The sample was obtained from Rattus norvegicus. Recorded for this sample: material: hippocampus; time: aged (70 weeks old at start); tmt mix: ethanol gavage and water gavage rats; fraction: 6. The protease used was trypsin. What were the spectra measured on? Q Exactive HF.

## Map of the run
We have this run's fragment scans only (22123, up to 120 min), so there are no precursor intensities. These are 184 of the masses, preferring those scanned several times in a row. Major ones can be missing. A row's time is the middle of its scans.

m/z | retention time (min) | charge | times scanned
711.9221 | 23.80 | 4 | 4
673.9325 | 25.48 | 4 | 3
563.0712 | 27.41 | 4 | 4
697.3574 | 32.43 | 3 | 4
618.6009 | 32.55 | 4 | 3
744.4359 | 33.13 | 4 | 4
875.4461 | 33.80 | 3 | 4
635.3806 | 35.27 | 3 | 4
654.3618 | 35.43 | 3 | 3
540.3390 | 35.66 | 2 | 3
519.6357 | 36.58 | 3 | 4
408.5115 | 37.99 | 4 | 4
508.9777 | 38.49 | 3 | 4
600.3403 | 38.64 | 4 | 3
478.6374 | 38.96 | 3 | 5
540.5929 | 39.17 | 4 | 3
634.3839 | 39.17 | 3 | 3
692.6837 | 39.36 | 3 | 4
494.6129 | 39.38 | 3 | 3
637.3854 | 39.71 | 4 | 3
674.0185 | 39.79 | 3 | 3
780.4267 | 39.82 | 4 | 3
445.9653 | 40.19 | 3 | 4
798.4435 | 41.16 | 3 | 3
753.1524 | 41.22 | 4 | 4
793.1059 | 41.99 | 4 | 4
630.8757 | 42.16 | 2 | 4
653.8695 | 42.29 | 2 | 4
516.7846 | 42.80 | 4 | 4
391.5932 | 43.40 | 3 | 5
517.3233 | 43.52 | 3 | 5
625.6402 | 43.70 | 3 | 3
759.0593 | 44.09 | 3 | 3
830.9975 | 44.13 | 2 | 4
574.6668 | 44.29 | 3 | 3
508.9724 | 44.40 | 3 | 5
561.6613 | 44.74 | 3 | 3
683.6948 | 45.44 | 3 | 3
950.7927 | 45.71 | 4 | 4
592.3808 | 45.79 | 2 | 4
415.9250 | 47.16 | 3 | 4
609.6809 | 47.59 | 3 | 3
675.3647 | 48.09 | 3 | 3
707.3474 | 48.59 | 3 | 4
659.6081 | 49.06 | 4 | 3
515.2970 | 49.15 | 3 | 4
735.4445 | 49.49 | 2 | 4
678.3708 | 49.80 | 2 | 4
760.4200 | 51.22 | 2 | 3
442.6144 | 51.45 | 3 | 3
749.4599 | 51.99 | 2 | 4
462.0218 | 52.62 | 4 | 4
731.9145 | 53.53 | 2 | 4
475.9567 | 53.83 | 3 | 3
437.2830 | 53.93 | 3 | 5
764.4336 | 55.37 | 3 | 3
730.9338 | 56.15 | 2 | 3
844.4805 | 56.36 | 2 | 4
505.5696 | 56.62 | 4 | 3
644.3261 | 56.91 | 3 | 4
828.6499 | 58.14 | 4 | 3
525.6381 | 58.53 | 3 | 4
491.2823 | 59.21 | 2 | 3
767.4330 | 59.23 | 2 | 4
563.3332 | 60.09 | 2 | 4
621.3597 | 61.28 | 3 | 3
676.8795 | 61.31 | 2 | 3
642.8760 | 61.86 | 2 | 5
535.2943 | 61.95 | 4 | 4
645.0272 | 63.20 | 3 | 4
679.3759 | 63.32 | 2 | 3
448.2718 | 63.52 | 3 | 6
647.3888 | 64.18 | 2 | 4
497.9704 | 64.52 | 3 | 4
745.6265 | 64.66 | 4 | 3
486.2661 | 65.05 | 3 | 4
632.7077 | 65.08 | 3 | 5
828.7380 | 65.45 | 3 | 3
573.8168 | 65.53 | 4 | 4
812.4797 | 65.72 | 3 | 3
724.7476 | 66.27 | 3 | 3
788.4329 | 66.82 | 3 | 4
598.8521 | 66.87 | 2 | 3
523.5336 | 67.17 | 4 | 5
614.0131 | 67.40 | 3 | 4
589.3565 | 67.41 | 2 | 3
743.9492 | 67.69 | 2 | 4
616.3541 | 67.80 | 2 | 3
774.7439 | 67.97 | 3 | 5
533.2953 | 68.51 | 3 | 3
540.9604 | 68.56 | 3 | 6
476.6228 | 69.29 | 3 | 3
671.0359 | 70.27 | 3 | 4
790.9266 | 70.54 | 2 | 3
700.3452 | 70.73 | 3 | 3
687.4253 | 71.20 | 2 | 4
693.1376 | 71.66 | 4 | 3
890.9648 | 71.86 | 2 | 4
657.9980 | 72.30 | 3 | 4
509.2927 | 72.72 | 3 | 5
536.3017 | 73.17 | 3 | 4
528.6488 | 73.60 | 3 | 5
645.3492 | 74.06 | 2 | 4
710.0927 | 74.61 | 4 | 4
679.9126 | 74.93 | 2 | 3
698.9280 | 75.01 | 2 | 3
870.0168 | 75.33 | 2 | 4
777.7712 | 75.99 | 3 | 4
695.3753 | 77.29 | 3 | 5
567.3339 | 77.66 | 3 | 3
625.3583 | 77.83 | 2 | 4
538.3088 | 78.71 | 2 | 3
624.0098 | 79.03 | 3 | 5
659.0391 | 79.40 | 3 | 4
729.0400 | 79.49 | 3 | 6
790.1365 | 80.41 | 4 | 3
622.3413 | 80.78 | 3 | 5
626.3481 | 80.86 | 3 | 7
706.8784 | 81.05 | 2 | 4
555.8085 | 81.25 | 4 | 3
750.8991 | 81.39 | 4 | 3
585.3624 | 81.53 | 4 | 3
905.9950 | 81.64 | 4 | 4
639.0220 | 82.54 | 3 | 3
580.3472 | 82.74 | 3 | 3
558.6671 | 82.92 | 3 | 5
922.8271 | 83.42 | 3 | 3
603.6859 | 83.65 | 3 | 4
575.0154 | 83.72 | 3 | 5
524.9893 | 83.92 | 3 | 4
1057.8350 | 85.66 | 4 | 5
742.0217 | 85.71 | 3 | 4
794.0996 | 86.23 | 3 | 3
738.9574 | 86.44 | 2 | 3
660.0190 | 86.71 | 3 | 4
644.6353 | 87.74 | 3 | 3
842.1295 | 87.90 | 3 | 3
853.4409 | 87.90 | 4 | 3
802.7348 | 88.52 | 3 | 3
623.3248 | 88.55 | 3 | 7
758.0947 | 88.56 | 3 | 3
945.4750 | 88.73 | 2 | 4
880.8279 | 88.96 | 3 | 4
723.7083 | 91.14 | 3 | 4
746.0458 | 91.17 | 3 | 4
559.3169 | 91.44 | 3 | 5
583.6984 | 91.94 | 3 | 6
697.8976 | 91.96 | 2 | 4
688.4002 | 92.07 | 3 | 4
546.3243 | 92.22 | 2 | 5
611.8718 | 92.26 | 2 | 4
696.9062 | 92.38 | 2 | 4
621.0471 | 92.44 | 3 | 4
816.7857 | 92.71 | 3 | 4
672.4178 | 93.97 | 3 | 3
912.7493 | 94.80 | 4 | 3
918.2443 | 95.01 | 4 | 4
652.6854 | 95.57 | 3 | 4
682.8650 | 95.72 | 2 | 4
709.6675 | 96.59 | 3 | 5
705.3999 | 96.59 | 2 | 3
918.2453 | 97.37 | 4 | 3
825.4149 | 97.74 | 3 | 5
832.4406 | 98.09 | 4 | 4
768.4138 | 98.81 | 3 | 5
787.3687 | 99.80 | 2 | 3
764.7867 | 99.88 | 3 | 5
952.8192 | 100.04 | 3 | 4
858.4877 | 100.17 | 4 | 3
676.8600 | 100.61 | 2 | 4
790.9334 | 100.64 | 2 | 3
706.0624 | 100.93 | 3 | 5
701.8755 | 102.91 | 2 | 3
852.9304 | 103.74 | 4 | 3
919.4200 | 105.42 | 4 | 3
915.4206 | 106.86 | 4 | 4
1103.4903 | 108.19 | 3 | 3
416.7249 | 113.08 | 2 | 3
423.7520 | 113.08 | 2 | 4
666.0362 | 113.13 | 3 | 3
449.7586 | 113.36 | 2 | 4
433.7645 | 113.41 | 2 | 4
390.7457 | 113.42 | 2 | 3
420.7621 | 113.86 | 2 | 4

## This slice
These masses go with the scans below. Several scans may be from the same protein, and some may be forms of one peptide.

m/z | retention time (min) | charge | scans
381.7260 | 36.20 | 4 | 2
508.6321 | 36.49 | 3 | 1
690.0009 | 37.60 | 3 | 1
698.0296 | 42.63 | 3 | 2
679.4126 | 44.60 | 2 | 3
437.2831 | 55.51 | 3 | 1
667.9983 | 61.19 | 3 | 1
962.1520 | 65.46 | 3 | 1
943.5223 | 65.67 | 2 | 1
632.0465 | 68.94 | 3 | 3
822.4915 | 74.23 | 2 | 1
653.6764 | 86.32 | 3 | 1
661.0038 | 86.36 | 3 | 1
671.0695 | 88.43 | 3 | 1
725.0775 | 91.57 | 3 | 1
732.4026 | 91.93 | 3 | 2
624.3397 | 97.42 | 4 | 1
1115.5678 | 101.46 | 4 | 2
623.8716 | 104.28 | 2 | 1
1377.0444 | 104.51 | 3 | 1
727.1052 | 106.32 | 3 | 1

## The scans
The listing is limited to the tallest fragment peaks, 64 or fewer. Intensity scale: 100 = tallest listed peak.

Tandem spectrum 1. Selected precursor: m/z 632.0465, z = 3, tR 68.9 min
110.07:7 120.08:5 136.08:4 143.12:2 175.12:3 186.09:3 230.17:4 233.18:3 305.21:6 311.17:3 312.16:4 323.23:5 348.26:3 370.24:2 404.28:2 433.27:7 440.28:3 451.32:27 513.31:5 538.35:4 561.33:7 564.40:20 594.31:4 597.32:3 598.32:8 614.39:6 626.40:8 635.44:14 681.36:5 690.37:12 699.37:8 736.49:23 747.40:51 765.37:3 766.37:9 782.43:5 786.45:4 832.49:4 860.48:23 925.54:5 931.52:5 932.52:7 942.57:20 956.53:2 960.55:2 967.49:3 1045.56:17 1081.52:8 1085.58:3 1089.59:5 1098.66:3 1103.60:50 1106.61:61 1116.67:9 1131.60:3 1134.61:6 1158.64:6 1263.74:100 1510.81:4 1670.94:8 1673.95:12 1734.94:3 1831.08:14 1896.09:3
Ions assigned:
m/z 451.32: y1
m/z 564.40: y2
m/z 635.44: y3
m/z 736.49: y4
m/z 433.27: b1
m/z 561.33: b2
m/z 690.37: b3
m/z 747.40: b4
m/z 860.48: b5
m/z 931.52: b6
m/z 1045.56: b7
m/z 1158.64: b8
m/z 832.49: a5
m/z 305.21: tag ion
Sequence: [+304.2071]-QQEGIANITALK[+304.2071]
Confidence: very strong, 99%
Not ruled out: n/a
Source protein: Spectrin alpha chain, non-erythrocytic 1 (Sptan1, P16086)

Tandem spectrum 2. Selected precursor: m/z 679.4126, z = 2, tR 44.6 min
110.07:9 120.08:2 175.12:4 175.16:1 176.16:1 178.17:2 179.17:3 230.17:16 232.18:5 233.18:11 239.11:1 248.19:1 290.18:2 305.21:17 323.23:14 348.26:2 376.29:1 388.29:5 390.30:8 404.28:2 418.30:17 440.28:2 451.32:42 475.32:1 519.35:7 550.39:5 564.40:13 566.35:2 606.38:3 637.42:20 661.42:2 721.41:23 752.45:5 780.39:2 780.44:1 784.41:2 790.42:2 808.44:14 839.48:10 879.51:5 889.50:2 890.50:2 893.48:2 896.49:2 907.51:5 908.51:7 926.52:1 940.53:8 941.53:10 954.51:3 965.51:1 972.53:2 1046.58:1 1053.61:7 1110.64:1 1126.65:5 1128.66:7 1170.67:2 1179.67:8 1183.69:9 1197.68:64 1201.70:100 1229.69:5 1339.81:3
Ions assigned:
m/z 451.32: y1
m/z 550.39: y2
m/z 637.42: y3
m/z 752.45: y4
m/z 839.48: y5
m/z 940.53: y6
m/z 418.30: b1
m/z 519.35: b2
m/z 606.38: b3
m/z 721.41: b4
m/z 808.44: b5
m/z 907.51: b6
m/z 790.42: b5-H2O
m/z 889.50: b6-H2O
m/z 390.30: a1
m/z 780.44: a5
m/z 879.51: a6
m/z 305.21: tag ion
Sequence: [+304.2071]-LTSDSVK[+304.2071]
Confidence: very strong, 99%
Not ruled out: n/a
Source protein: Pyruvate carboxylase, mitochondrial (Pc, P52873)

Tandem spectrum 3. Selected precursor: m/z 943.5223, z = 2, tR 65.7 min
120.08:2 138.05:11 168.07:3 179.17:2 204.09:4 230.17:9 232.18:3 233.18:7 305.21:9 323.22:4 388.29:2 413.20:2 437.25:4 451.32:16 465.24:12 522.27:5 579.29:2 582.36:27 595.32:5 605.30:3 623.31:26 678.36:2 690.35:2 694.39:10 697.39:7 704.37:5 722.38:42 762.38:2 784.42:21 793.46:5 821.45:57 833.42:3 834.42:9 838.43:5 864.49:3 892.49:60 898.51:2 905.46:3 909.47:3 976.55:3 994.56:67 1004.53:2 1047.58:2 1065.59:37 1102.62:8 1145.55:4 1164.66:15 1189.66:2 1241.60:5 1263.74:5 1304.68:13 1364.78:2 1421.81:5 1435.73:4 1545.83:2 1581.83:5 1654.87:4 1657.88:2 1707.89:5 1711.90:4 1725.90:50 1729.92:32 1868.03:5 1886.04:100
Ions assigned:
m/z 451.32: y1
m/z 582.36: y2
m/z 697.39: y3
m/z 784.42: y4
m/z 994.56: y6
m/z 1065.59: y7
m/z 1164.66: y8
m/z 1263.74: y9
m/z 1364.78: y10
m/z 1421.81: y11
m/z 465.24: b1
m/z 522.27: b2
m/z 623.31: b3
m/z 722.38: b4
m/z 821.45: b5
m/z 892.49: b6
m/z 1102.62: b8
m/z 1189.66: b9
m/z 1304.68: b10
m/z 1435.73: b11
m/z 976.55: y6-H2O
m/z 1047.58: y7-H2O
m/z 605.30: b3-H2O
m/z 704.37: b4-H2O
m/z 437.25: a1
m/z 595.32: a3
m/z 694.39: a4
m/z 793.46: a5
m/z 864.49: a6
m/z 1886.04: prec
m/z 413.20: int PISD
m/z 305.21: tag ion
Sequence: [+304.2071]-C[+57.0215]GTVVAPISDMK[+304.2071]
Confidence: very strong, 99%
Not ruled out: n/a
Source protein: Inactive dipeptidyl peptidase 10 (Dpp10, Q6Q629)

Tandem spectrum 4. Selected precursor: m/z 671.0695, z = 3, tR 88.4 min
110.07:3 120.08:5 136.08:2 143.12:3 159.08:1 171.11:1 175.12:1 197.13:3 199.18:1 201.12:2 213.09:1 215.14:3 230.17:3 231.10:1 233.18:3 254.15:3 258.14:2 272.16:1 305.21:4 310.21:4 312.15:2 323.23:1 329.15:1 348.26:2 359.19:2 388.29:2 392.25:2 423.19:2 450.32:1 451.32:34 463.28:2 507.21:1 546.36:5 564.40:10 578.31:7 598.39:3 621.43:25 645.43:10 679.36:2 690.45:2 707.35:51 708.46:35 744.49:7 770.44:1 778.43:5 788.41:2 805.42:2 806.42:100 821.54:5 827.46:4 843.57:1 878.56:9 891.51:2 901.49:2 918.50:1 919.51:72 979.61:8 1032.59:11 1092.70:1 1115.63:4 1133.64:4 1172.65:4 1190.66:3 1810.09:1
Ions assigned:
m/z 451.32: y1
m/z 564.40: y2
m/z 621.43: y3
m/z 708.46: y4
m/z 821.54: y5
m/z 878.56: y6
m/z 979.61: y7
m/z 1092.70: y8
m/z 392.25: b1
m/z 463.28: b2
m/z 578.31: b3
m/z 707.35: b4
m/z 806.42: b5
m/z 919.51: b6
m/z 1032.59: b7
m/z 1133.64: b8
m/z 1190.66: b9
m/z 690.45: y4-H2O
m/z 788.41: b5-H2O
m/z 901.49: b6-H2O
m/z 1115.63: b8-H2O
m/z 1172.65: b9-H2O
m/z 679.36: a4
m/z 778.43: a5
m/z 891.51: a6
m/z 143.12: int GI-CO
m/z 159.08: int TG
m/z 171.11: int GI
m/z 197.13: int IT-H2O
m/z 201.12: int IS
m/z 215.14: int IT
m/z 254.15: int ITG-H2O
m/z 258.14: int GIS
m/z 272.16: int ITG
m/z 359.19: int TGIS
m/z 305.21: tag ion
Sequence: [+304.2071]-SADEVLITGISGLK[+304.2071]
Confidence: very strong, 99%
Not ruled out: n/a
Source protein: Sorting nexin (Snx32, F1LU14)

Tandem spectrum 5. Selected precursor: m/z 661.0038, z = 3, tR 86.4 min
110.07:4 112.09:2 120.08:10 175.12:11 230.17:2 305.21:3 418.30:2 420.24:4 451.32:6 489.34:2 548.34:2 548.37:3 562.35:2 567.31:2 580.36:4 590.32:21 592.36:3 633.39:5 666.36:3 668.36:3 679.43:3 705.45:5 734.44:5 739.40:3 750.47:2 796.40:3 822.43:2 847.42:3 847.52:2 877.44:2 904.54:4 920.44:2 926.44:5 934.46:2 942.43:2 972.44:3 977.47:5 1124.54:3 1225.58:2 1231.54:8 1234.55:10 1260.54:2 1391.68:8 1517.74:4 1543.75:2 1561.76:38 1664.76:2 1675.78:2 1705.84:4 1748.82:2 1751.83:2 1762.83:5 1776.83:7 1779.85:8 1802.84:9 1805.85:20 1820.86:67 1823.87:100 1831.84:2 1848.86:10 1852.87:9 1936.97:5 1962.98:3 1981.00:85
Ions assigned:
m/z 175.12: y1
m/z 590.32: y5
m/z 1561.76: y14
m/z 420.24: b1
m/z 567.31: b2
m/z 668.36: b3
m/z 739.40: b4
m/z 1391.68: b10
m/z 1705.84: b13
m/z 920.44: y8-NH3
m/z 977.47: y9-NH3
m/z 1124.54: y10-NH3
m/z 1225.58: y11-NH3
m/z 1543.75: y14-H2O
m/z 822.43: b5-H2O
m/z 1981.00: prec
m/z 112.09: imm. R-NH3
m/z 120.08: imm. F
m/z 305.21: tag ion
Sequence: [+304.2071]-DFTATFGPLDSLNTR, carrying a sodium ion in place of a proton (+21.982 Da) at an undetermined site
Confidence: strong, 90%
Not ruled out: n/a
Source protein: Pyruvate carboxylase, mitochondrial (Pc, P52873)

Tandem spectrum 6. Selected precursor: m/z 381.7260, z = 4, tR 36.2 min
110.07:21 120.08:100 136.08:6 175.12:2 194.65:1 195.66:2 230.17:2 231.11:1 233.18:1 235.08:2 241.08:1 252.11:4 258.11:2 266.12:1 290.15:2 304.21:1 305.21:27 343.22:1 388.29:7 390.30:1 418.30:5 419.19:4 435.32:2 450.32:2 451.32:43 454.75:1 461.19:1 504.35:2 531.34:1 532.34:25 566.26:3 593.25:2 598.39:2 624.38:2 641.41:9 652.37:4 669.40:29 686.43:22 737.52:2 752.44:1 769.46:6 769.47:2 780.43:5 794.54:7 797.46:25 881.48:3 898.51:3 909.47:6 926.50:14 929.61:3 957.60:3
Ions assigned:
m/z 451.32: y1
m/z 598.39: y2
m/z 418.30: b1
m/z 532.34: b2
m/z 669.40: b3
m/z 797.46: b4
m/z 926.50: b5
m/z 652.37: b3-NH3
m/z 780.43: b4-NH3
m/z 909.47: b5-NH3
m/z 454.75: b5-H2O²⁺
m/z 390.30: a1
m/z 504.35: a2
m/z 641.41: a3
m/z 769.46: a4
m/z 898.51: a5
m/z 252.11: int NH
m/z 258.11: int QE
m/z 266.12: int HQ
m/z 110.07: imm. H
m/z 120.08: imm. F
m/z 305.21: tag ion
Sequence: [+304.2071]-LNHQEFK[+304.2071]
Confidence: very strong, 99%
Not ruled out: n/a
Source protein: Spectrin alpha chain, non-erythrocytic 1 (Sptan1, P16086)

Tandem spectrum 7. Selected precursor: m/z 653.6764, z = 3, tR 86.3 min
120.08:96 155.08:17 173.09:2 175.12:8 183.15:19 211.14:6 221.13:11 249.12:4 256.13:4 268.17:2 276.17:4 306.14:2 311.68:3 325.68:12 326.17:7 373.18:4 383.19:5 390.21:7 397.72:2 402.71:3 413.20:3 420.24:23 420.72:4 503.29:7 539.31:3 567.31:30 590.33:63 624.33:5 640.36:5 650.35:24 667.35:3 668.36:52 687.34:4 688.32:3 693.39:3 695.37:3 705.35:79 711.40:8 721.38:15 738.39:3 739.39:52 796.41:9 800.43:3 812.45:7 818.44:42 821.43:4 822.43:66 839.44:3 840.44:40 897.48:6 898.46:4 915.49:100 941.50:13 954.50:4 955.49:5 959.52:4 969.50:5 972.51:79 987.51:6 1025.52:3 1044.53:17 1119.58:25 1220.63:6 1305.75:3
Compared with scan 5, the neutral mass is about 21.98 Da lighter. Shared peaks include scan 5's b1, b2, b3, b4, y1 and y5.
Ions assigned:
m/z 175.12: y1
m/z 276.17: y2
m/z 390.21: y3
m/z 503.29: y4
m/z 590.33: y5
m/z 705.35: y6
m/z 818.44: y7
m/z 915.49: y8
m/z 972.51: y9
m/z 1119.58: y10
m/z 1220.63: y11
m/z 420.24: b1
m/z 567.31: b2
m/z 668.36: b3
m/z 739.39: b4
m/z 840.44: b5
m/z 987.51: b6
m/z 1044.53: b7
m/z 373.18: y3-NH3
m/z 687.34: y6-H2O
m/z 688.32: y6-NH3
m/z 800.43: y7-H2O
m/z 897.48: y8-H2O
m/z 898.46: y8-NH3
m/z 954.50: y9-H2O
m/z 955.49: y9-NH3
m/z 650.35: b3-H2O
m/z 721.38: b4-H2O
m/z 822.43: b5-H2O
m/z 969.50: b6-H2O
m/z 539.31: a2
m/z 640.36: a3
m/z 711.40: a4
m/z 812.45: a5
m/z 959.52: a6
m/z 155.08: int GP
m/z 173.09: int TA
m/z 183.15: int PL-CO
m/z 211.14: int PL
m/z 221.13: int FT-CO
m/z 249.12: int FT
m/z 268.17: int GPL
m/z 306.14: int TFG
m/z 326.17: int PLD
m/z 383.19: int GPLD
m/z 413.20: int PLDS
m/z 120.08: imm. F
Sequence: [+304.2071]-DFTATFGPLDSLNTR
Confidence: very strong, 99%
Not ruled out: n/a
Source protein: Pyruvate carboxylase, mitochondrial (Pc, P52873)

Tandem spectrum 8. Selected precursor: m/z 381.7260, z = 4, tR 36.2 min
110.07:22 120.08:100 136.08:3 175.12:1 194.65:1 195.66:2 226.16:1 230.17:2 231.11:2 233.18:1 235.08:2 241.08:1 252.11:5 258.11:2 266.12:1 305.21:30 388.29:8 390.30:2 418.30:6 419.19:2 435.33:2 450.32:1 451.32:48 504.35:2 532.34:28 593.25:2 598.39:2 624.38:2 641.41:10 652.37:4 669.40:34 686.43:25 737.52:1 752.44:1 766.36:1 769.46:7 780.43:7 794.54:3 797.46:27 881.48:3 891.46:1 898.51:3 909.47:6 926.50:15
The same precursor as scan 6 and at about the same time. The peaks in common include scan 6's b1, b2, b3, b4, b5, y1 and y2.
Ions assigned:
m/z 451.32: y1
m/z 226.16: y1²⁺
m/z 598.39: y2
m/z 418.30: b1
m/z 532.34: b2
m/z 669.40: b3
m/z 797.46: b4
m/z 926.50: b5
m/z 652.37: b3-NH3
m/z 780.43: b4-NH3
m/z 909.47: b5-NH3
m/z 390.30: a1
m/z 504.35: a2
m/z 641.41: a3
m/z 769.46: a4
m/z 898.51: a5
m/z 252.11: int NH
m/z 258.11: int QE
m/z 266.12: int HQ
m/z 110.07: imm. H
m/z 120.08: imm. F
m/z 305.21: tag ion
Sequence: [+304.2071]-LNHQEFK[+304.2071]
Confidence: very strong, 99%
Not ruled out: n/a
Source protein: Spectrin alpha chain, non-erythrocytic 1 (Sptan1, P16086)

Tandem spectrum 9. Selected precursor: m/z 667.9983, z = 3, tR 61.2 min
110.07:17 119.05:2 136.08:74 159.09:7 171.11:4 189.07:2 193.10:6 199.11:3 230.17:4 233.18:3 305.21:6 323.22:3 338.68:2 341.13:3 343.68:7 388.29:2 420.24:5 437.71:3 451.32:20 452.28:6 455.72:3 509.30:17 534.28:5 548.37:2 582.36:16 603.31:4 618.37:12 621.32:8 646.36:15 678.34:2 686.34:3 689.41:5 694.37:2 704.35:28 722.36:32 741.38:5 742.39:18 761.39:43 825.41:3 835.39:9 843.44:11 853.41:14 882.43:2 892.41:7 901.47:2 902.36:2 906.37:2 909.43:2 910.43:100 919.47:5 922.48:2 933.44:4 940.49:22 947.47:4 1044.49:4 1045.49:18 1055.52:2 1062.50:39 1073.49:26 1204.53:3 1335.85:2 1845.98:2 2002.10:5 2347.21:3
Ions assigned:
m/z 451.32: y1
m/z 582.36: y2
m/z 742.39: y3
m/z 843.44: y4
m/z 940.49: y5
m/z 1055.52: y6
m/z 452.28: b1
m/z 509.30: b2
m/z 646.36: b3
m/z 761.39: b4
m/z 947.47: b5
m/z 1062.50: b6
m/z 922.48: y5-H2O
m/z 1044.49: b6-H2O
m/z 618.37: a3
m/z 919.47: a5
m/z 110.07: imm. H
m/z 159.09: imm. W
m/z 305.21: tag ion
Sequence: [+304.2071]-FGHDWDPTC[+57.0215]MK[+304.2071]
Confidence: very strong, 99%
Not ruled out: n/a
Source protein: N-terminal amino-acid N(alpha)-acetyltransferase NatA (Txnl4a, A0A0G2K7P4)

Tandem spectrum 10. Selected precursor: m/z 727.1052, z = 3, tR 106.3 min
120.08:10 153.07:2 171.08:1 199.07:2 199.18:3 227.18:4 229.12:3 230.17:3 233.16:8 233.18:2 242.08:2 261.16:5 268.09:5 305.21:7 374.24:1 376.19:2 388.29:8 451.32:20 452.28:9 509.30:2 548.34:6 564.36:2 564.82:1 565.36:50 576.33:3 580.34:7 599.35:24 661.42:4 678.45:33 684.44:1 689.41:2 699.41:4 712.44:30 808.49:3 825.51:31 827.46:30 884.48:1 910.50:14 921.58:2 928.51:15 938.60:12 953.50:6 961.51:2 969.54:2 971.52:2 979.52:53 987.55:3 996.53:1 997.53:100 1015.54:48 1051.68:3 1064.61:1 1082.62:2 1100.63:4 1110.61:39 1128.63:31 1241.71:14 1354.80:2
Ions assigned:
m/z 451.32: y1
m/z 565.36: y2
m/z 678.45: y3
m/z 825.51: y4
m/z 938.60: y5
m/z 1051.68: y6
m/z 452.28: b1
m/z 599.35: b2
m/z 712.44: b3
m/z 827.46: b4
m/z 928.51: b5
m/z 1015.54: b6
m/z 1128.63: b7
m/z 1241.71: b8
m/z 1354.80: b9
m/z 548.34: y2-NH3
m/z 661.42: y3-NH3
m/z 808.49: y4-NH3
m/z 921.58: y5-NH3
m/z 910.50: b5-H2O
m/z 997.53: b6-H2O
m/z 1110.61: b7-H2O
m/z 684.44: a3
m/z 987.55: a6
m/z 1100.63: a7
m/z 199.18: int II-CO
m/z 227.18: int II
m/z 229.12: int ID
m/z 233.16: int FI-CO
m/z 261.16: int FI
m/z 374.24: int ILF
m/z 376.19: int FID
m/z 120.08: imm. F
m/z 305.21: tag ion
Sequence: [+304.2071]-FFIDTSIILFLNK[+304.2071]
Confidence: very strong, 99%
Not ruled out: n/a
Source protein: Guanine nucleotide-binding protein G(o) subunit alpha (Gnao1, P59215)

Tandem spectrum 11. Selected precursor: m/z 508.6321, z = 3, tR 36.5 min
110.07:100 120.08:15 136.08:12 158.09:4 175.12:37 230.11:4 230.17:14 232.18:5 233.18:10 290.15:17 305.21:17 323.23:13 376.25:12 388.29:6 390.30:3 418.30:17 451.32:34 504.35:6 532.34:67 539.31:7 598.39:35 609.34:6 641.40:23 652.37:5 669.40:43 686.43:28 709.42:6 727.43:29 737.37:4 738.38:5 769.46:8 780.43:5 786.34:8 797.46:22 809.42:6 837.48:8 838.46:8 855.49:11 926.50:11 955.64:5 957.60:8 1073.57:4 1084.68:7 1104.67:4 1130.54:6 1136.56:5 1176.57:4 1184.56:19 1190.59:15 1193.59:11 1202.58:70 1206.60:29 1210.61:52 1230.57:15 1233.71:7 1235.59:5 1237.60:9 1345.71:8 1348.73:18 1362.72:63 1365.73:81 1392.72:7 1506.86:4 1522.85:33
The same neutral mass as scan 6, at another charge and at about the same time. Shared peaks include scan 6's b1, b2, b3, b4, b5, y1 and y2.
Ions assigned:
m/z 451.32: y1
m/z 598.39: y2
m/z 727.43: y3
m/z 855.49: y4
m/z 418.30: b1
m/z 532.34: b2
m/z 669.40: b3
m/z 797.46: b4
m/z 926.50: b5
m/z 1073.57: b6
m/z 709.42: y3-H2O
m/z 837.48: y4-H2O
m/z 838.46: y4-NH3
m/z 652.37: b3-NH3
m/z 780.43: b4-NH3
m/z 390.30: a1
m/z 504.35: a2
m/z 641.40: a3
m/z 769.46: a4
m/z 110.07: imm. H
m/z 120.08: imm. F
m/z 305.21: tag ion
Sequence: [+304.2071]-LNHQEFK[+304.2071]
Confidence: very strong, 99%
Not ruled out: n/a
Source protein: Spectrin alpha chain, non-erythrocytic 1 (Sptan1, P16086)
Looks chimeric with: [+304.2071]-K[+304.2071]GYFEDR/3 at m/z 508.29, with y1 175.12, y2 290.15, y6 786.34, b3 957.60, b4 1104.67, b5 1233.71

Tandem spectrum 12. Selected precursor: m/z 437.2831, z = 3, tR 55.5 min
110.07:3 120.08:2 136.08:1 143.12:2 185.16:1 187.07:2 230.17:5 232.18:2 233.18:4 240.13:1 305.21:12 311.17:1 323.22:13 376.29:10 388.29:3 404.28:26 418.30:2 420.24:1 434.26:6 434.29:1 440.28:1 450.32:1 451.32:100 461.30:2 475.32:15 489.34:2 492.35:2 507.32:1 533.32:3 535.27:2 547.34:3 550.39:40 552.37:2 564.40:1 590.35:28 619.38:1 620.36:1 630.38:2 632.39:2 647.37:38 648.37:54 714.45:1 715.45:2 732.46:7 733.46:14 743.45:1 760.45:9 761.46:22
Ions assigned:
m/z 451.32: y1
m/z 550.39: y2
m/z 404.28: b1
m/z 475.32: b2
m/z 590.35: b3
m/z 647.37: b4
m/z 760.45: b5
m/z 434.29: y1-NH3
m/z 376.29: a1
m/z 619.38: a4
m/z 732.46: a5
m/z 187.07: int AD
m/z 305.21: tag ion
Sequence: [+304.2071]-VADGLVK[+304.2071]
Confidence: very strong, 99%
Not ruled out: n/a
Source protein: Dynactin 3-like 1 (Dctn3, A0A8I5YB95)

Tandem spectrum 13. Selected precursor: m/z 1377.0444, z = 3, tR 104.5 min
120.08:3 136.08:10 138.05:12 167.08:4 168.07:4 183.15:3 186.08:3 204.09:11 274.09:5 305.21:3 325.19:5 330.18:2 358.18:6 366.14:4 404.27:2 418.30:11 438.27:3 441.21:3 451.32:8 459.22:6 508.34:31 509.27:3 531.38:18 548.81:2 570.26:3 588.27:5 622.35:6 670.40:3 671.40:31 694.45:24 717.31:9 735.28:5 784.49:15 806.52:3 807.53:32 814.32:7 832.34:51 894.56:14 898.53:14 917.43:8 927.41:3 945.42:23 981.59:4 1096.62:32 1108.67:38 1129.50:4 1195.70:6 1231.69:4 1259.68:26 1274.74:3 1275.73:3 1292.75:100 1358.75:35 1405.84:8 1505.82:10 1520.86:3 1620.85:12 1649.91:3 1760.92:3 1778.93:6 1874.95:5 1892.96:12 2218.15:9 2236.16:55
Ions assigned:
m/z 451.32: y1
m/z 508.34: y2
m/z 671.40: y3
m/z 784.49: y4
m/z 898.53: y5
m/z 1108.67: y7
m/z 1195.70: y8
m/z 1292.75: y9
m/z 1405.84: y10
m/z 1520.86: y11
m/z 1649.91: y12
m/z 418.30: b1
m/z 531.38: b2
m/z 694.45: b3
m/z 807.53: b4
m/z 894.56: b5
m/z 981.59: b6
m/z 1096.62: b7
m/z 1259.68: b8
m/z 1358.75: b9
m/z 1505.82: b10
m/z 1620.85: b11
m/z 1778.93: b13
m/z 1892.96: b14
m/z 1274.74: y9-H2O
m/z 1275.73: y9-NH3
m/z 1760.92: b13-H2O
m/z 1874.95: b14-H2O
m/z 1231.69: a8
m/z 325.19: int PLN
m/z 358.18: int PPY
m/z 438.27: int PLNL
m/z 459.22: int PPYT
m/z 509.27: int PSPLN
m/z 588.27: int PPYTE
m/z 622.35: int PSPLNL
m/z 717.31: int PPYTEE
m/z 735.28: int PYTEED
m/z 120.08: imm. F
m/z 136.08: imm. Y
m/z 305.21: tag ion
Sequence: [+304.2071]-LIYISSDYVFDGTNPPYTEEDIPSPLNLYGK[+304.2071]
Confidence: very strong, 99%
Not ruled out: n/a
Source protein: Methionine adenosyltransferase 2 subunit beta (Mat2b, Q5U2R0)

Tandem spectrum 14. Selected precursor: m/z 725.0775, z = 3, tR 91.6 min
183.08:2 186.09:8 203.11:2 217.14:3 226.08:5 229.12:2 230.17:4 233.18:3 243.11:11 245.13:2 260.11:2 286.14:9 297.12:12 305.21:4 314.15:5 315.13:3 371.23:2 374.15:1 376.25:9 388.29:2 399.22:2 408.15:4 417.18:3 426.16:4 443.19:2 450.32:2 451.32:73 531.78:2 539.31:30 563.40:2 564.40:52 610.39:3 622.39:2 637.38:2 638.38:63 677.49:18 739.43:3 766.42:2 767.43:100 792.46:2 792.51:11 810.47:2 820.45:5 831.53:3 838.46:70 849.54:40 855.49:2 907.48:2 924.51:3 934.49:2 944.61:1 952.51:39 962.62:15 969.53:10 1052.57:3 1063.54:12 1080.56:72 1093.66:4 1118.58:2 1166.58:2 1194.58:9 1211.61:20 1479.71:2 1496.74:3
Ions assigned:
m/z 451.32: y1
m/z 564.40: y2
m/z 677.49: y3
m/z 792.51: y4
m/z 849.54: y5
m/z 962.62: y6
m/z 1093.66: y7
m/z 376.25: b1
m/z 539.31: b2
m/z 638.38: b3
m/z 767.43: b4
m/z 838.46: b5
m/z 952.51: b6
m/z 1080.56: b7
m/z 1211.61: b8
m/z 1496.74: b11
m/z 831.53: y5-H2O
m/z 944.61: y6-H2O
m/z 820.45: b5-H2O
m/z 934.49: b6-H2O
m/z 1063.54: b7-NH3
m/z 1194.58: b8-NH3
m/z 1479.71: b11-NH3
m/z 610.39: a3
m/z 739.43: a4
m/z 810.47: a5
m/z 924.51: a6
m/z 1052.57: a7
m/z 186.09: int AN
m/z 217.14: int ML-CO
m/z 229.12: int VE
m/z 243.11: int NQ
m/z 245.13: int ML
m/z 260.11: int QM
m/z 286.14: int LGD
m/z 297.12: int EAN-H2O
m/z 314.15: int ANQ
m/z 315.13: int EAN
m/z 374.15: int NQM
m/z 399.22: int LGDL
m/z 417.18: int MLGD
m/z 443.19: int EANQ
m/z 305.21: tag ion
Sequence: [+304.2071]-AYVEANQMLGDLIK[+304.2071]
Confidence: very strong, 99%
Not ruled out: n/a
Source protein: Pyruvate carboxylase, mitochondrial (Pc, P52873)

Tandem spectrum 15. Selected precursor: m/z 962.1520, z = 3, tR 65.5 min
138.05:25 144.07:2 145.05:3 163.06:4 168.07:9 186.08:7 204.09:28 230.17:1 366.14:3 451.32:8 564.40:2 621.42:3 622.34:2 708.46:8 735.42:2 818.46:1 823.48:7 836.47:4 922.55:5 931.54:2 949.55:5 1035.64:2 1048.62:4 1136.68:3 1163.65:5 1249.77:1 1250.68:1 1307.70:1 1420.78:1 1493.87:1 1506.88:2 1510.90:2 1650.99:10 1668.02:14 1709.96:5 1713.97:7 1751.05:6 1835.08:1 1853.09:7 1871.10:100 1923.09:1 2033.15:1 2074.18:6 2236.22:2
Ions assigned:
m/z 451.32: y1
m/z 564.40: y2
m/z 621.42: y3
m/z 708.46: y4
m/z 823.48: y5
m/z 922.55: y6
m/z 1035.64: y7
m/z 1136.68: y8
m/z 1249.77: y9
m/z 138.05: HexNAc fragment
m/z 144.07: HexNAc fragment
m/z 168.07: HexNAc-2H2O
m/z 186.08: HexNAc-H2O
m/z 204.09: HexNAc
m/z 366.14: HexHexNAc
m/z 1668.02: Y0
m/z 1871.10: Y1
m/z 2074.18: Y2
m/z 2236.22: Y3
Sequence: [+304.2071]-N[+1216.4229]LTIVDSGLK[+304.2071]
Confidence: strong, 90%
Not ruled out: n/a
Source protein: BDNF/NT-3 growth factors receptor (Ntrk2, Q63604)

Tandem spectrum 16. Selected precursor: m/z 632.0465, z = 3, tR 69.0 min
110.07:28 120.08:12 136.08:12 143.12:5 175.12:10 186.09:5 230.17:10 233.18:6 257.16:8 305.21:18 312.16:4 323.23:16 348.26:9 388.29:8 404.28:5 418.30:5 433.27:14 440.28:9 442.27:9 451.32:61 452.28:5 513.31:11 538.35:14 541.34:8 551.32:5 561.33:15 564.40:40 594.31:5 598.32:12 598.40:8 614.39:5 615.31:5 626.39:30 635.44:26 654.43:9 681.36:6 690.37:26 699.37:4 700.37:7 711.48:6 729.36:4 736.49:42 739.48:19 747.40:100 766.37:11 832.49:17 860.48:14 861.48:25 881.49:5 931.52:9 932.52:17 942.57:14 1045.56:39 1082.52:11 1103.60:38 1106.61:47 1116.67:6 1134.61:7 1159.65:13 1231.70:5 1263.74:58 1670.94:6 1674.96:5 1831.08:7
Same precursor as scan 1 and at about the same time. The peaks in common include scan 1's b4, b5, b6, b7, y1, y2, y3 and y4.
Ions assigned:
m/z 451.32: y1
m/z 564.40: y2
m/z 635.44: y3
m/z 736.49: y4
m/z 433.27: b1
m/z 561.33: b2
m/z 690.37: b3
m/z 747.40: b4
m/z 860.48: b5
m/z 931.52: b6
m/z 1045.56: b7
m/z 832.49: a5
m/z 305.21: tag ion
Sequence: [+304.2071]-QQEGIANITALK[+304.2071]
Confidence: very strong, 99%
Not ruled out: n/a
Source protein: Spectrin alpha chain, non-erythrocytic 1 (Sptan1, P16086)

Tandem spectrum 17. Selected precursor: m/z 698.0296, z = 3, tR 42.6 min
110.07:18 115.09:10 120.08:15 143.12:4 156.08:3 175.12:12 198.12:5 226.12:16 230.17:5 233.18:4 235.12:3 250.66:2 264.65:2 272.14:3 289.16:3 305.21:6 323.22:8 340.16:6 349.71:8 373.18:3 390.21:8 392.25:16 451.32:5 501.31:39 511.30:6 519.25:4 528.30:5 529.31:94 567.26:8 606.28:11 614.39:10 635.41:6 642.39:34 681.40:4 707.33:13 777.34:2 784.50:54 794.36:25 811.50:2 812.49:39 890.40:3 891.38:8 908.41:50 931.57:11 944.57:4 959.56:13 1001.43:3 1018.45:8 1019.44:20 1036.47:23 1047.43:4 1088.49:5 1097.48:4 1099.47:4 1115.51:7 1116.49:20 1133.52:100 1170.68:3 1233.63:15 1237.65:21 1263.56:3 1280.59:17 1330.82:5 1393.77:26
Ions assigned:
m/z 175.12: y1
m/z 289.16: y2
m/z 390.21: y3
m/z 519.25: y4
m/z 606.28: y5
m/z 707.33: y6
m/z 794.36: y7
m/z 908.41: y8
m/z 1036.47: y9
m/z 1133.52: y10
m/z 567.26: y10²⁺
m/z 1280.59: y11
m/z 392.25: b1
m/z 529.31: b2
m/z 642.39: b3
m/z 812.49: b5
m/z 959.56: b6
m/z 272.14: y2-NH3
m/z 373.18: y3-NH3
m/z 777.34: y7-NH3
m/z 890.40: y8-H2O
m/z 891.38: y8-NH3
m/z 1018.45: y9-H2O
m/z 1019.44: y9-NH3
m/z 1115.51: y10-H2O
m/z 1116.49: y10-NH3
m/z 1263.56: y11-NH3
m/z 511.30: b2-H2O
m/z 681.40: b4-H2O
m/z 501.31: a2
m/z 614.39: a3
m/z 784.50: a5
m/z 931.57: a6
m/z 198.12: int PQ-CO
m/z 226.12: int PQ
m/z 340.16: int PQN
m/z 110.07: imm. H
m/z 120.08: imm. F
m/z 305.21: tag ion
Sequence: [+304.2071]-SHLGIFPQNSTSETNR
Confidence: very strong, 99%
Not ruled out: n/a
Source protein: Peptidyl-tRNA hydrolase 2, mitochondrial (Ptrh2, F6S1A7)

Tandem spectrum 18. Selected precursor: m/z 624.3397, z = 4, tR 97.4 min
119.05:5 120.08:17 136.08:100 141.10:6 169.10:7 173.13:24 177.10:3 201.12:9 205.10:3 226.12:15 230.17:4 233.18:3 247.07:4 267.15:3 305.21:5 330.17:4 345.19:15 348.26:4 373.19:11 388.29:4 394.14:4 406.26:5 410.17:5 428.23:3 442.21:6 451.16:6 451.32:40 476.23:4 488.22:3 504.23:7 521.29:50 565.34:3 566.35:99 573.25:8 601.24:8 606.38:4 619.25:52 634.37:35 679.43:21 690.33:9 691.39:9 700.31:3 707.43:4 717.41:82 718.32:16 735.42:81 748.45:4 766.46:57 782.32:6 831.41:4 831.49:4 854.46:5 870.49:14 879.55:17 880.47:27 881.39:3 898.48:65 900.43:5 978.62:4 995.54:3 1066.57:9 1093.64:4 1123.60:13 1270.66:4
Ions assigned:
m/z 451.32: y1
m/z 566.35: y2
m/z 679.43: y3
m/z 766.46: y4
m/z 879.55: y5
m/z 978.62: y6
m/z 1093.64: y7
m/z 880.47: y13²⁺
m/z 406.26: b1
m/z 521.29: b2
m/z 634.37: b3
m/z 735.42: b4
m/z 898.48: b5
m/z 995.54: b6
m/z 1066.57: b7
m/z 1123.60: b8
m/z 1270.66: b9
m/z 748.45: y4-H2O
m/z 717.41: b4-H2O
m/z 606.38: a3
m/z 707.43: a4
m/z 870.49: a5
m/z 141.10: int PA-CO
m/z 169.10: int PA
m/z 173.13: int IS-CO
m/z 177.10: int GF-CO
m/z 201.12: int IS
m/z 205.10: int GF
m/z 226.12: int PAG
m/z 247.07: int MD
m/z 330.17: int DIT
m/z 373.19: int PAGF
m/z 394.14: int FMD
m/z 451.16: int GFMD
m/z 504.23: int PAGFM
m/z 619.25: int PAGFMD
m/z 120.08: imm. F
m/z 136.08: imm. Y
m/z 305.21: tag ion
Sequence: [+304.2071]-TDITYPAGFMDVISIDK[+304.2071]
Confidence: very strong, 99%
Not ruled out: n/a
Source protein: Small ribosomal subunit protein eS4 (Rps4x, P62703)

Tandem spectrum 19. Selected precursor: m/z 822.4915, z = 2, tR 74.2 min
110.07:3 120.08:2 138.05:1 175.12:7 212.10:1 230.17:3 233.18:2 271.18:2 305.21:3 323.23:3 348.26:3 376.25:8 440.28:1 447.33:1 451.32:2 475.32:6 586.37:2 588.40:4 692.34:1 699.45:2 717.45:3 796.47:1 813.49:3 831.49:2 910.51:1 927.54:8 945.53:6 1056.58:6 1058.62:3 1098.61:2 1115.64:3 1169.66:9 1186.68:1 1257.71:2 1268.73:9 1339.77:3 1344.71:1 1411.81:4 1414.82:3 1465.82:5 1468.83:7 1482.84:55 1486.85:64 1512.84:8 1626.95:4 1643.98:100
Ions assigned:
m/z 175.12: y1
m/z 586.37: y6
m/z 699.45: y7
m/z 813.49: y8
m/z 927.54: y9
m/z 1056.58: y10
m/z 1169.66: y11
m/z 1268.73: y12
m/z 376.25: b1
m/z 475.32: b2
m/z 588.40: b3
m/z 717.45: b4
m/z 831.49: b5
m/z 945.53: b6
m/z 1058.62: b7
m/z 1115.64: b8
m/z 1186.68: b9
m/z 1257.71: b10
m/z 271.18: y2-NH3
m/z 796.47: y8-NH3
m/z 910.51: y9-NH3
m/z 1098.61: b8-NH3
m/z 348.26: a1
m/z 447.33: a2
m/z 1643.98: prec
m/z 305.21: tag ion
Sequence: [+304.2071]-AVLENNLGAAVLR
Confidence: very strong, 99%
Not ruled out: n/a
Source protein: Methionine adenosyltransferase 2 subunit beta (Mat2b, Q5U2R0)

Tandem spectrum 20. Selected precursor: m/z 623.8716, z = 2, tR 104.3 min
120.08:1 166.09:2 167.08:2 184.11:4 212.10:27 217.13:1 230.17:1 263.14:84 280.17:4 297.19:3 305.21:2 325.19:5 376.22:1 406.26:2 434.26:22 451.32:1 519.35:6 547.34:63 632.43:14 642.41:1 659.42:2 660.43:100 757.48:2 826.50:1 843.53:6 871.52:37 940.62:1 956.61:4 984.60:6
Ions assigned:
m/z 166.09: y1
m/z 263.14: y2
m/z 376.22: y3
m/z 434.26: b1
m/z 547.34: b2
m/z 660.43: b3
m/z 757.48: b4
m/z 871.52: b5
m/z 984.60: b6
m/z 642.41: b3-H2O
m/z 406.26: a1
m/z 519.35: a2
m/z 632.43: a3
m/z 843.53: a5
m/z 956.61: a6
m/z 184.11: int PN-CO
m/z 212.10: int PN
m/z 325.19: int IPN
m/z 120.08: imm. F
m/z 305.21: tag ion
Sequence: [+304.2071]-ELIPNIPF
Confidence: very strong, 99%
Not ruled out: n/a
Source protein: Pyruvate carboxylase, mitochondrial (Pc, P52873)

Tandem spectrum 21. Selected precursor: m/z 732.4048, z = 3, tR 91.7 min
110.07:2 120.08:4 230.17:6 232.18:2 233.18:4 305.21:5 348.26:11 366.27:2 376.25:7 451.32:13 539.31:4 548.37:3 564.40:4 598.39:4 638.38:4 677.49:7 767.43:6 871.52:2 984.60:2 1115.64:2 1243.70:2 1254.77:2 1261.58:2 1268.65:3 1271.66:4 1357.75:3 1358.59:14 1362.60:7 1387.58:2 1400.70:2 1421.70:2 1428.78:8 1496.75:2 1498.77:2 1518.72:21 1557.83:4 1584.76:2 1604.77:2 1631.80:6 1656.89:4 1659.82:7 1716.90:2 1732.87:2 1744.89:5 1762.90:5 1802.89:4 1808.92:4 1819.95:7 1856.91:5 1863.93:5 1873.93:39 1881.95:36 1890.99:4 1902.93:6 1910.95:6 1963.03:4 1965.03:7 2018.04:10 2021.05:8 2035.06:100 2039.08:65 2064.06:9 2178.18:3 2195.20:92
Relative to scan 14, this peptide measures about 21.98 Da heavier. The peaks in common include scan 14's b1, b2, b3, b4, y1, y2 and y3. Shifted by that mass: scan 14's b11 to 1518.72, y5 to 871.52, y6 to 984.60, y7 to 1115.64.
Ions assigned:
m/z 451.32: y1
m/z 564.40: y2
m/z 677.49: y3
m/z 871.52: y5
m/z 984.60: y6
m/z 1115.64: y7
m/z 1243.70: y8
m/z 1357.75: y9
m/z 1428.78: y10
m/z 1557.83: y11
m/z 1656.89: y12
m/z 1819.95: y13
m/z 376.25: b1
m/z 539.31: b2
m/z 638.38: b3
m/z 767.43: b4
m/z 1518.72: b11
m/z 1631.80: b12
m/z 1744.89: b13
m/z 348.26: a1
m/z 1716.90: a13
m/z 2195.20: prec
m/z 305.21: tag ion
Sequence: [+304.2071]-AYVEANQMLGDLIK[+304.2071], carrying a sodium ion in place of a proton (+21.982 Da) at an undetermined site
Confidence: strong, 90%
Not ruled out: n/a
Source protein: Pyruvate carboxylase, mitochondrial (Pc, P52873)

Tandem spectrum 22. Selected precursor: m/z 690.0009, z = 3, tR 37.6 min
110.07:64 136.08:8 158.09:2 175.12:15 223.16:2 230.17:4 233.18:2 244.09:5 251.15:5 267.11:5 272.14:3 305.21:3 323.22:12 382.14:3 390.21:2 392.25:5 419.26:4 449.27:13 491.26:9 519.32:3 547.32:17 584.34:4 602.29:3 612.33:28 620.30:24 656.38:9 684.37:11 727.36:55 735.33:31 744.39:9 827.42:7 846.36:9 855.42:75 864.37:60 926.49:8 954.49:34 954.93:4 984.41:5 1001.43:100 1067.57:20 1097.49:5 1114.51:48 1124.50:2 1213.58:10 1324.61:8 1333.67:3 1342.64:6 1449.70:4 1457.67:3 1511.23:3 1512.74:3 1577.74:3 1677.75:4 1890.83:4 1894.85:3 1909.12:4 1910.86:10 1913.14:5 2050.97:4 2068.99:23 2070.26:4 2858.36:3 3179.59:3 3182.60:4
Ions assigned:
m/z 175.12: y1
m/z 390.21: y3
m/z 491.26: y4
m/z 620.30: y5
m/z 735.33: y6
m/z 864.37: y7
m/z 1001.43: y8
m/z 1114.51: y9
m/z 1213.58: y10
m/z 392.25: b1
m/z 449.27: b2
m/z 612.33: b3
m/z 727.36: b4
m/z 855.42: b5
m/z 954.49: b6
m/z 1067.57: b7
m/z 1333.67: b9
m/z 1577.74: b11
m/z 158.09: y1-NH3
m/z 272.14: y2-NH3
m/z 602.29: y5-H2O
m/z 846.36: y7-H2O
m/z 984.41: y8-NH3
m/z 1097.49: y9-NH3
m/z 1324.61: y11-NH3
m/z 584.34: a3
m/z 827.42: a5
m/z 926.49: a6
m/z 223.16: int LH-CO
m/z 244.09: int DQ
m/z 251.15: int LH
m/z 267.11: int HE
m/z 382.14: int HED
m/z 110.07: imm. H
m/z 136.08: imm. Y
m/z 305.21: tag ion
Sequence: [+304.2071]-SGYDQVLHEDETTNR
Confidence: very strong, 99%
Not ruled out: n/a
Source protein: Guanine nucleotide-binding protein G(o) subunit alpha (Gnao1, P59215)

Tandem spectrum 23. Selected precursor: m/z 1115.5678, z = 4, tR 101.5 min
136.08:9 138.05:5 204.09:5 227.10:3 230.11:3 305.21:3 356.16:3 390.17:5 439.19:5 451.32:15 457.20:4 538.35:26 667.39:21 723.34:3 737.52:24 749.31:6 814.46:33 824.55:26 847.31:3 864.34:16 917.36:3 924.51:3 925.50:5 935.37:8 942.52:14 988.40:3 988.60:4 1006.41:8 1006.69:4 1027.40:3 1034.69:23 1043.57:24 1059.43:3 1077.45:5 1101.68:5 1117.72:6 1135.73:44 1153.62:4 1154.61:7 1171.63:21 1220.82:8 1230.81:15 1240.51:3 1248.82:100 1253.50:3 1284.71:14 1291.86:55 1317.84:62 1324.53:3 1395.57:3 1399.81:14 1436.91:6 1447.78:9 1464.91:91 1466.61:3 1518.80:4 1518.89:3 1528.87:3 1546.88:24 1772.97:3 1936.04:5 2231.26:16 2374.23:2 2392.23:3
Ions assigned:
m/z 451.32: y1
m/z 538.35: y2
m/z 667.39: y3
m/z 814.46: y4
m/z 942.52: y5
m/z 1043.57: y6
m/z 1171.63: y7
m/z 1284.71: y8
m/z 1447.78: y9
m/z 1518.80: y10
m/z 737.52: b1
m/z 824.55: b2
m/z 1034.69: b4
m/z 1135.73: b5
m/z 1248.82: b6
m/z 1399.81: b7
m/z 1546.88: b8
m/z 1772.97: b10
m/z 1936.04: b11
m/z 2392.23: b16
m/z 924.51: y5-H2O
m/z 925.50: y5-NH3
m/z 1153.62: y7-H2O
m/z 1154.61: y7-NH3
m/z 1117.72: b5-H2O
m/z 1230.81: b6-H2O
m/z 1528.87: b8-H2O
m/z 2374.23: b16-H2O
m/z 1006.69: a4
m/z 1220.82: a6
m/z 1518.89: a8
m/z 227.10: int PE
m/z 230.11: int QT
m/z 356.16: int PGSN
m/z 390.17: int PEY
m/z 457.20: int PGSNT
m/z 723.34: int PLTIC[+47.9847]F
m/z 136.08: imm. Y
m/z 305.21: tag ion
Sequence: [+304.2071]-K[+304.2071]SPLTIC[+47.9847]FPEYPGSNTYEDAAAYIQTQFESK[+304.2071]
Confidence: strong, 90%
Not ruled out: n/a
Source protein: Guanine nucleotide-binding protein G(o) subunit alpha (Gnao1, P59215)

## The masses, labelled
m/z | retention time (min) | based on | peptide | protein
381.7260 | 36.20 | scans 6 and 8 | [+304.2071]-LNHQEFK[+304.2071] | Sptan1
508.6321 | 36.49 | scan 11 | [+304.2071]-LNHQEFK[+304.2071] | Sptan1
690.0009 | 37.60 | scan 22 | [+304.2071]-SGYDQVLHEDETTNR | Gnao1
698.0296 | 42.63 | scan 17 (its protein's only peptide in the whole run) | [+304.2071]-SHLGIFPQNSTSETNR | Ptrh2 (rests on one peptide)
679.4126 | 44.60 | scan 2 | [+304.2071]-LTSDSVK[+304.2071] | Pc
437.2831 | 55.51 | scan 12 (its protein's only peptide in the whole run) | [+304.2071]-VADGLVK[+304.2071] | Dctn3 (rests on one peptide)
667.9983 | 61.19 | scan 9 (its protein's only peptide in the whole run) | [+304.2071]-FGHDWDPTC[+57.0215]MK[+304.2071] | Txnl4a (rests on one peptide)
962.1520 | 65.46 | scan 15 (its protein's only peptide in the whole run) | [+304.2071]-N[+1216.4229]LTIVDSGLK[+304.2071] | Ntrk2 (rests on one peptide)
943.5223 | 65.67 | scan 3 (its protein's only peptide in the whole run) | [+304.2071]-C[+57.0215]GTVVAPISDMK[+304.2071] | Dpp10 (rests on one peptide)
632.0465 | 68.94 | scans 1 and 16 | [+304.2071]-QQEGIANITALK[+304.2071] | Sptan1
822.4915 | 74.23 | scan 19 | [+304.2071]-AVLENNLGAAVLR | Mat2b
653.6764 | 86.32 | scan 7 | [+304.2071]-DFTATFGPLDSLNTR | Pc
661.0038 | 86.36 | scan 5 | [+304.2071]-DFTATFGPLDSLNTR plus a sodium ion in place of a proton (+21.982 Da), site not determined | Pc
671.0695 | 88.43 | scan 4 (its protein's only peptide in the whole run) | [+304.2071]-SADEVLITGISGLK[+304.2071] | Snx32 (rests on one peptide)
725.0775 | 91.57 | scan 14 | [+304.2071]-AYVEANQMLGDLIK[+304.2071] | Pc
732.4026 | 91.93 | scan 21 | [+304.2071]-AYVEANQMLGDLIK[+304.2071] with a sodium ion in place of a proton (+21.982 Da); the site is not settled | Pc
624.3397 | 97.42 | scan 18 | [+304.2071]-TDITYPAGFMDVISIDK[+304.2071] | Rps4x
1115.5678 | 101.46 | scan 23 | [+304.2071]-K[+304.2071]SPLTIC[+47.9847]FPEYPGSNTYEDAAAYIQTQFESK[+304.2071] | Gnao1
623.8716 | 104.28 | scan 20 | [+304.2071]-ELIPNIPF | Pc
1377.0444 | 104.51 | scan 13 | [+304.2071]-LIYISSDYVFDGTNPPYTEEDIPSPLNLYGK[+304.2071] | Mat2b
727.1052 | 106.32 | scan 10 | [+304.2071]-FFIDTSIILFLNK[+304.2071] | Gnao1

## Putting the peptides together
- Scans 1, 6, 8, 11 and 16: 2 peptides of Spectrin alpha chain, non-erythrocytic 1 (Sptan1, P16086). These scans cover residues 2029-2040 and 2343-2349 of its 2472 residues.
- Scans 2, 5, 7, 14, 20 and 21: 4 peptides of Pyruvate carboxylase, mitochondrial (Pc, P52873). These scans cover residues 291-297, 632-639, 893-906 and 1022-1036 of its 1178 residues.
- Scans 10, 22 and 23: 3 peptides of Guanine nucleotide-binding protein G(o) subunit alpha (Gnao1, P59215). These scans cover residues 229-243, 259-271 and 281-311 of its 354 residues.
- Scans 13 and 19: 2 peptides of Methionine adenosyltransferase 2 subunit beta (Mat2b, Q5U2R0). These scans cover residues 131-161 and 169-181 of its 334 residues.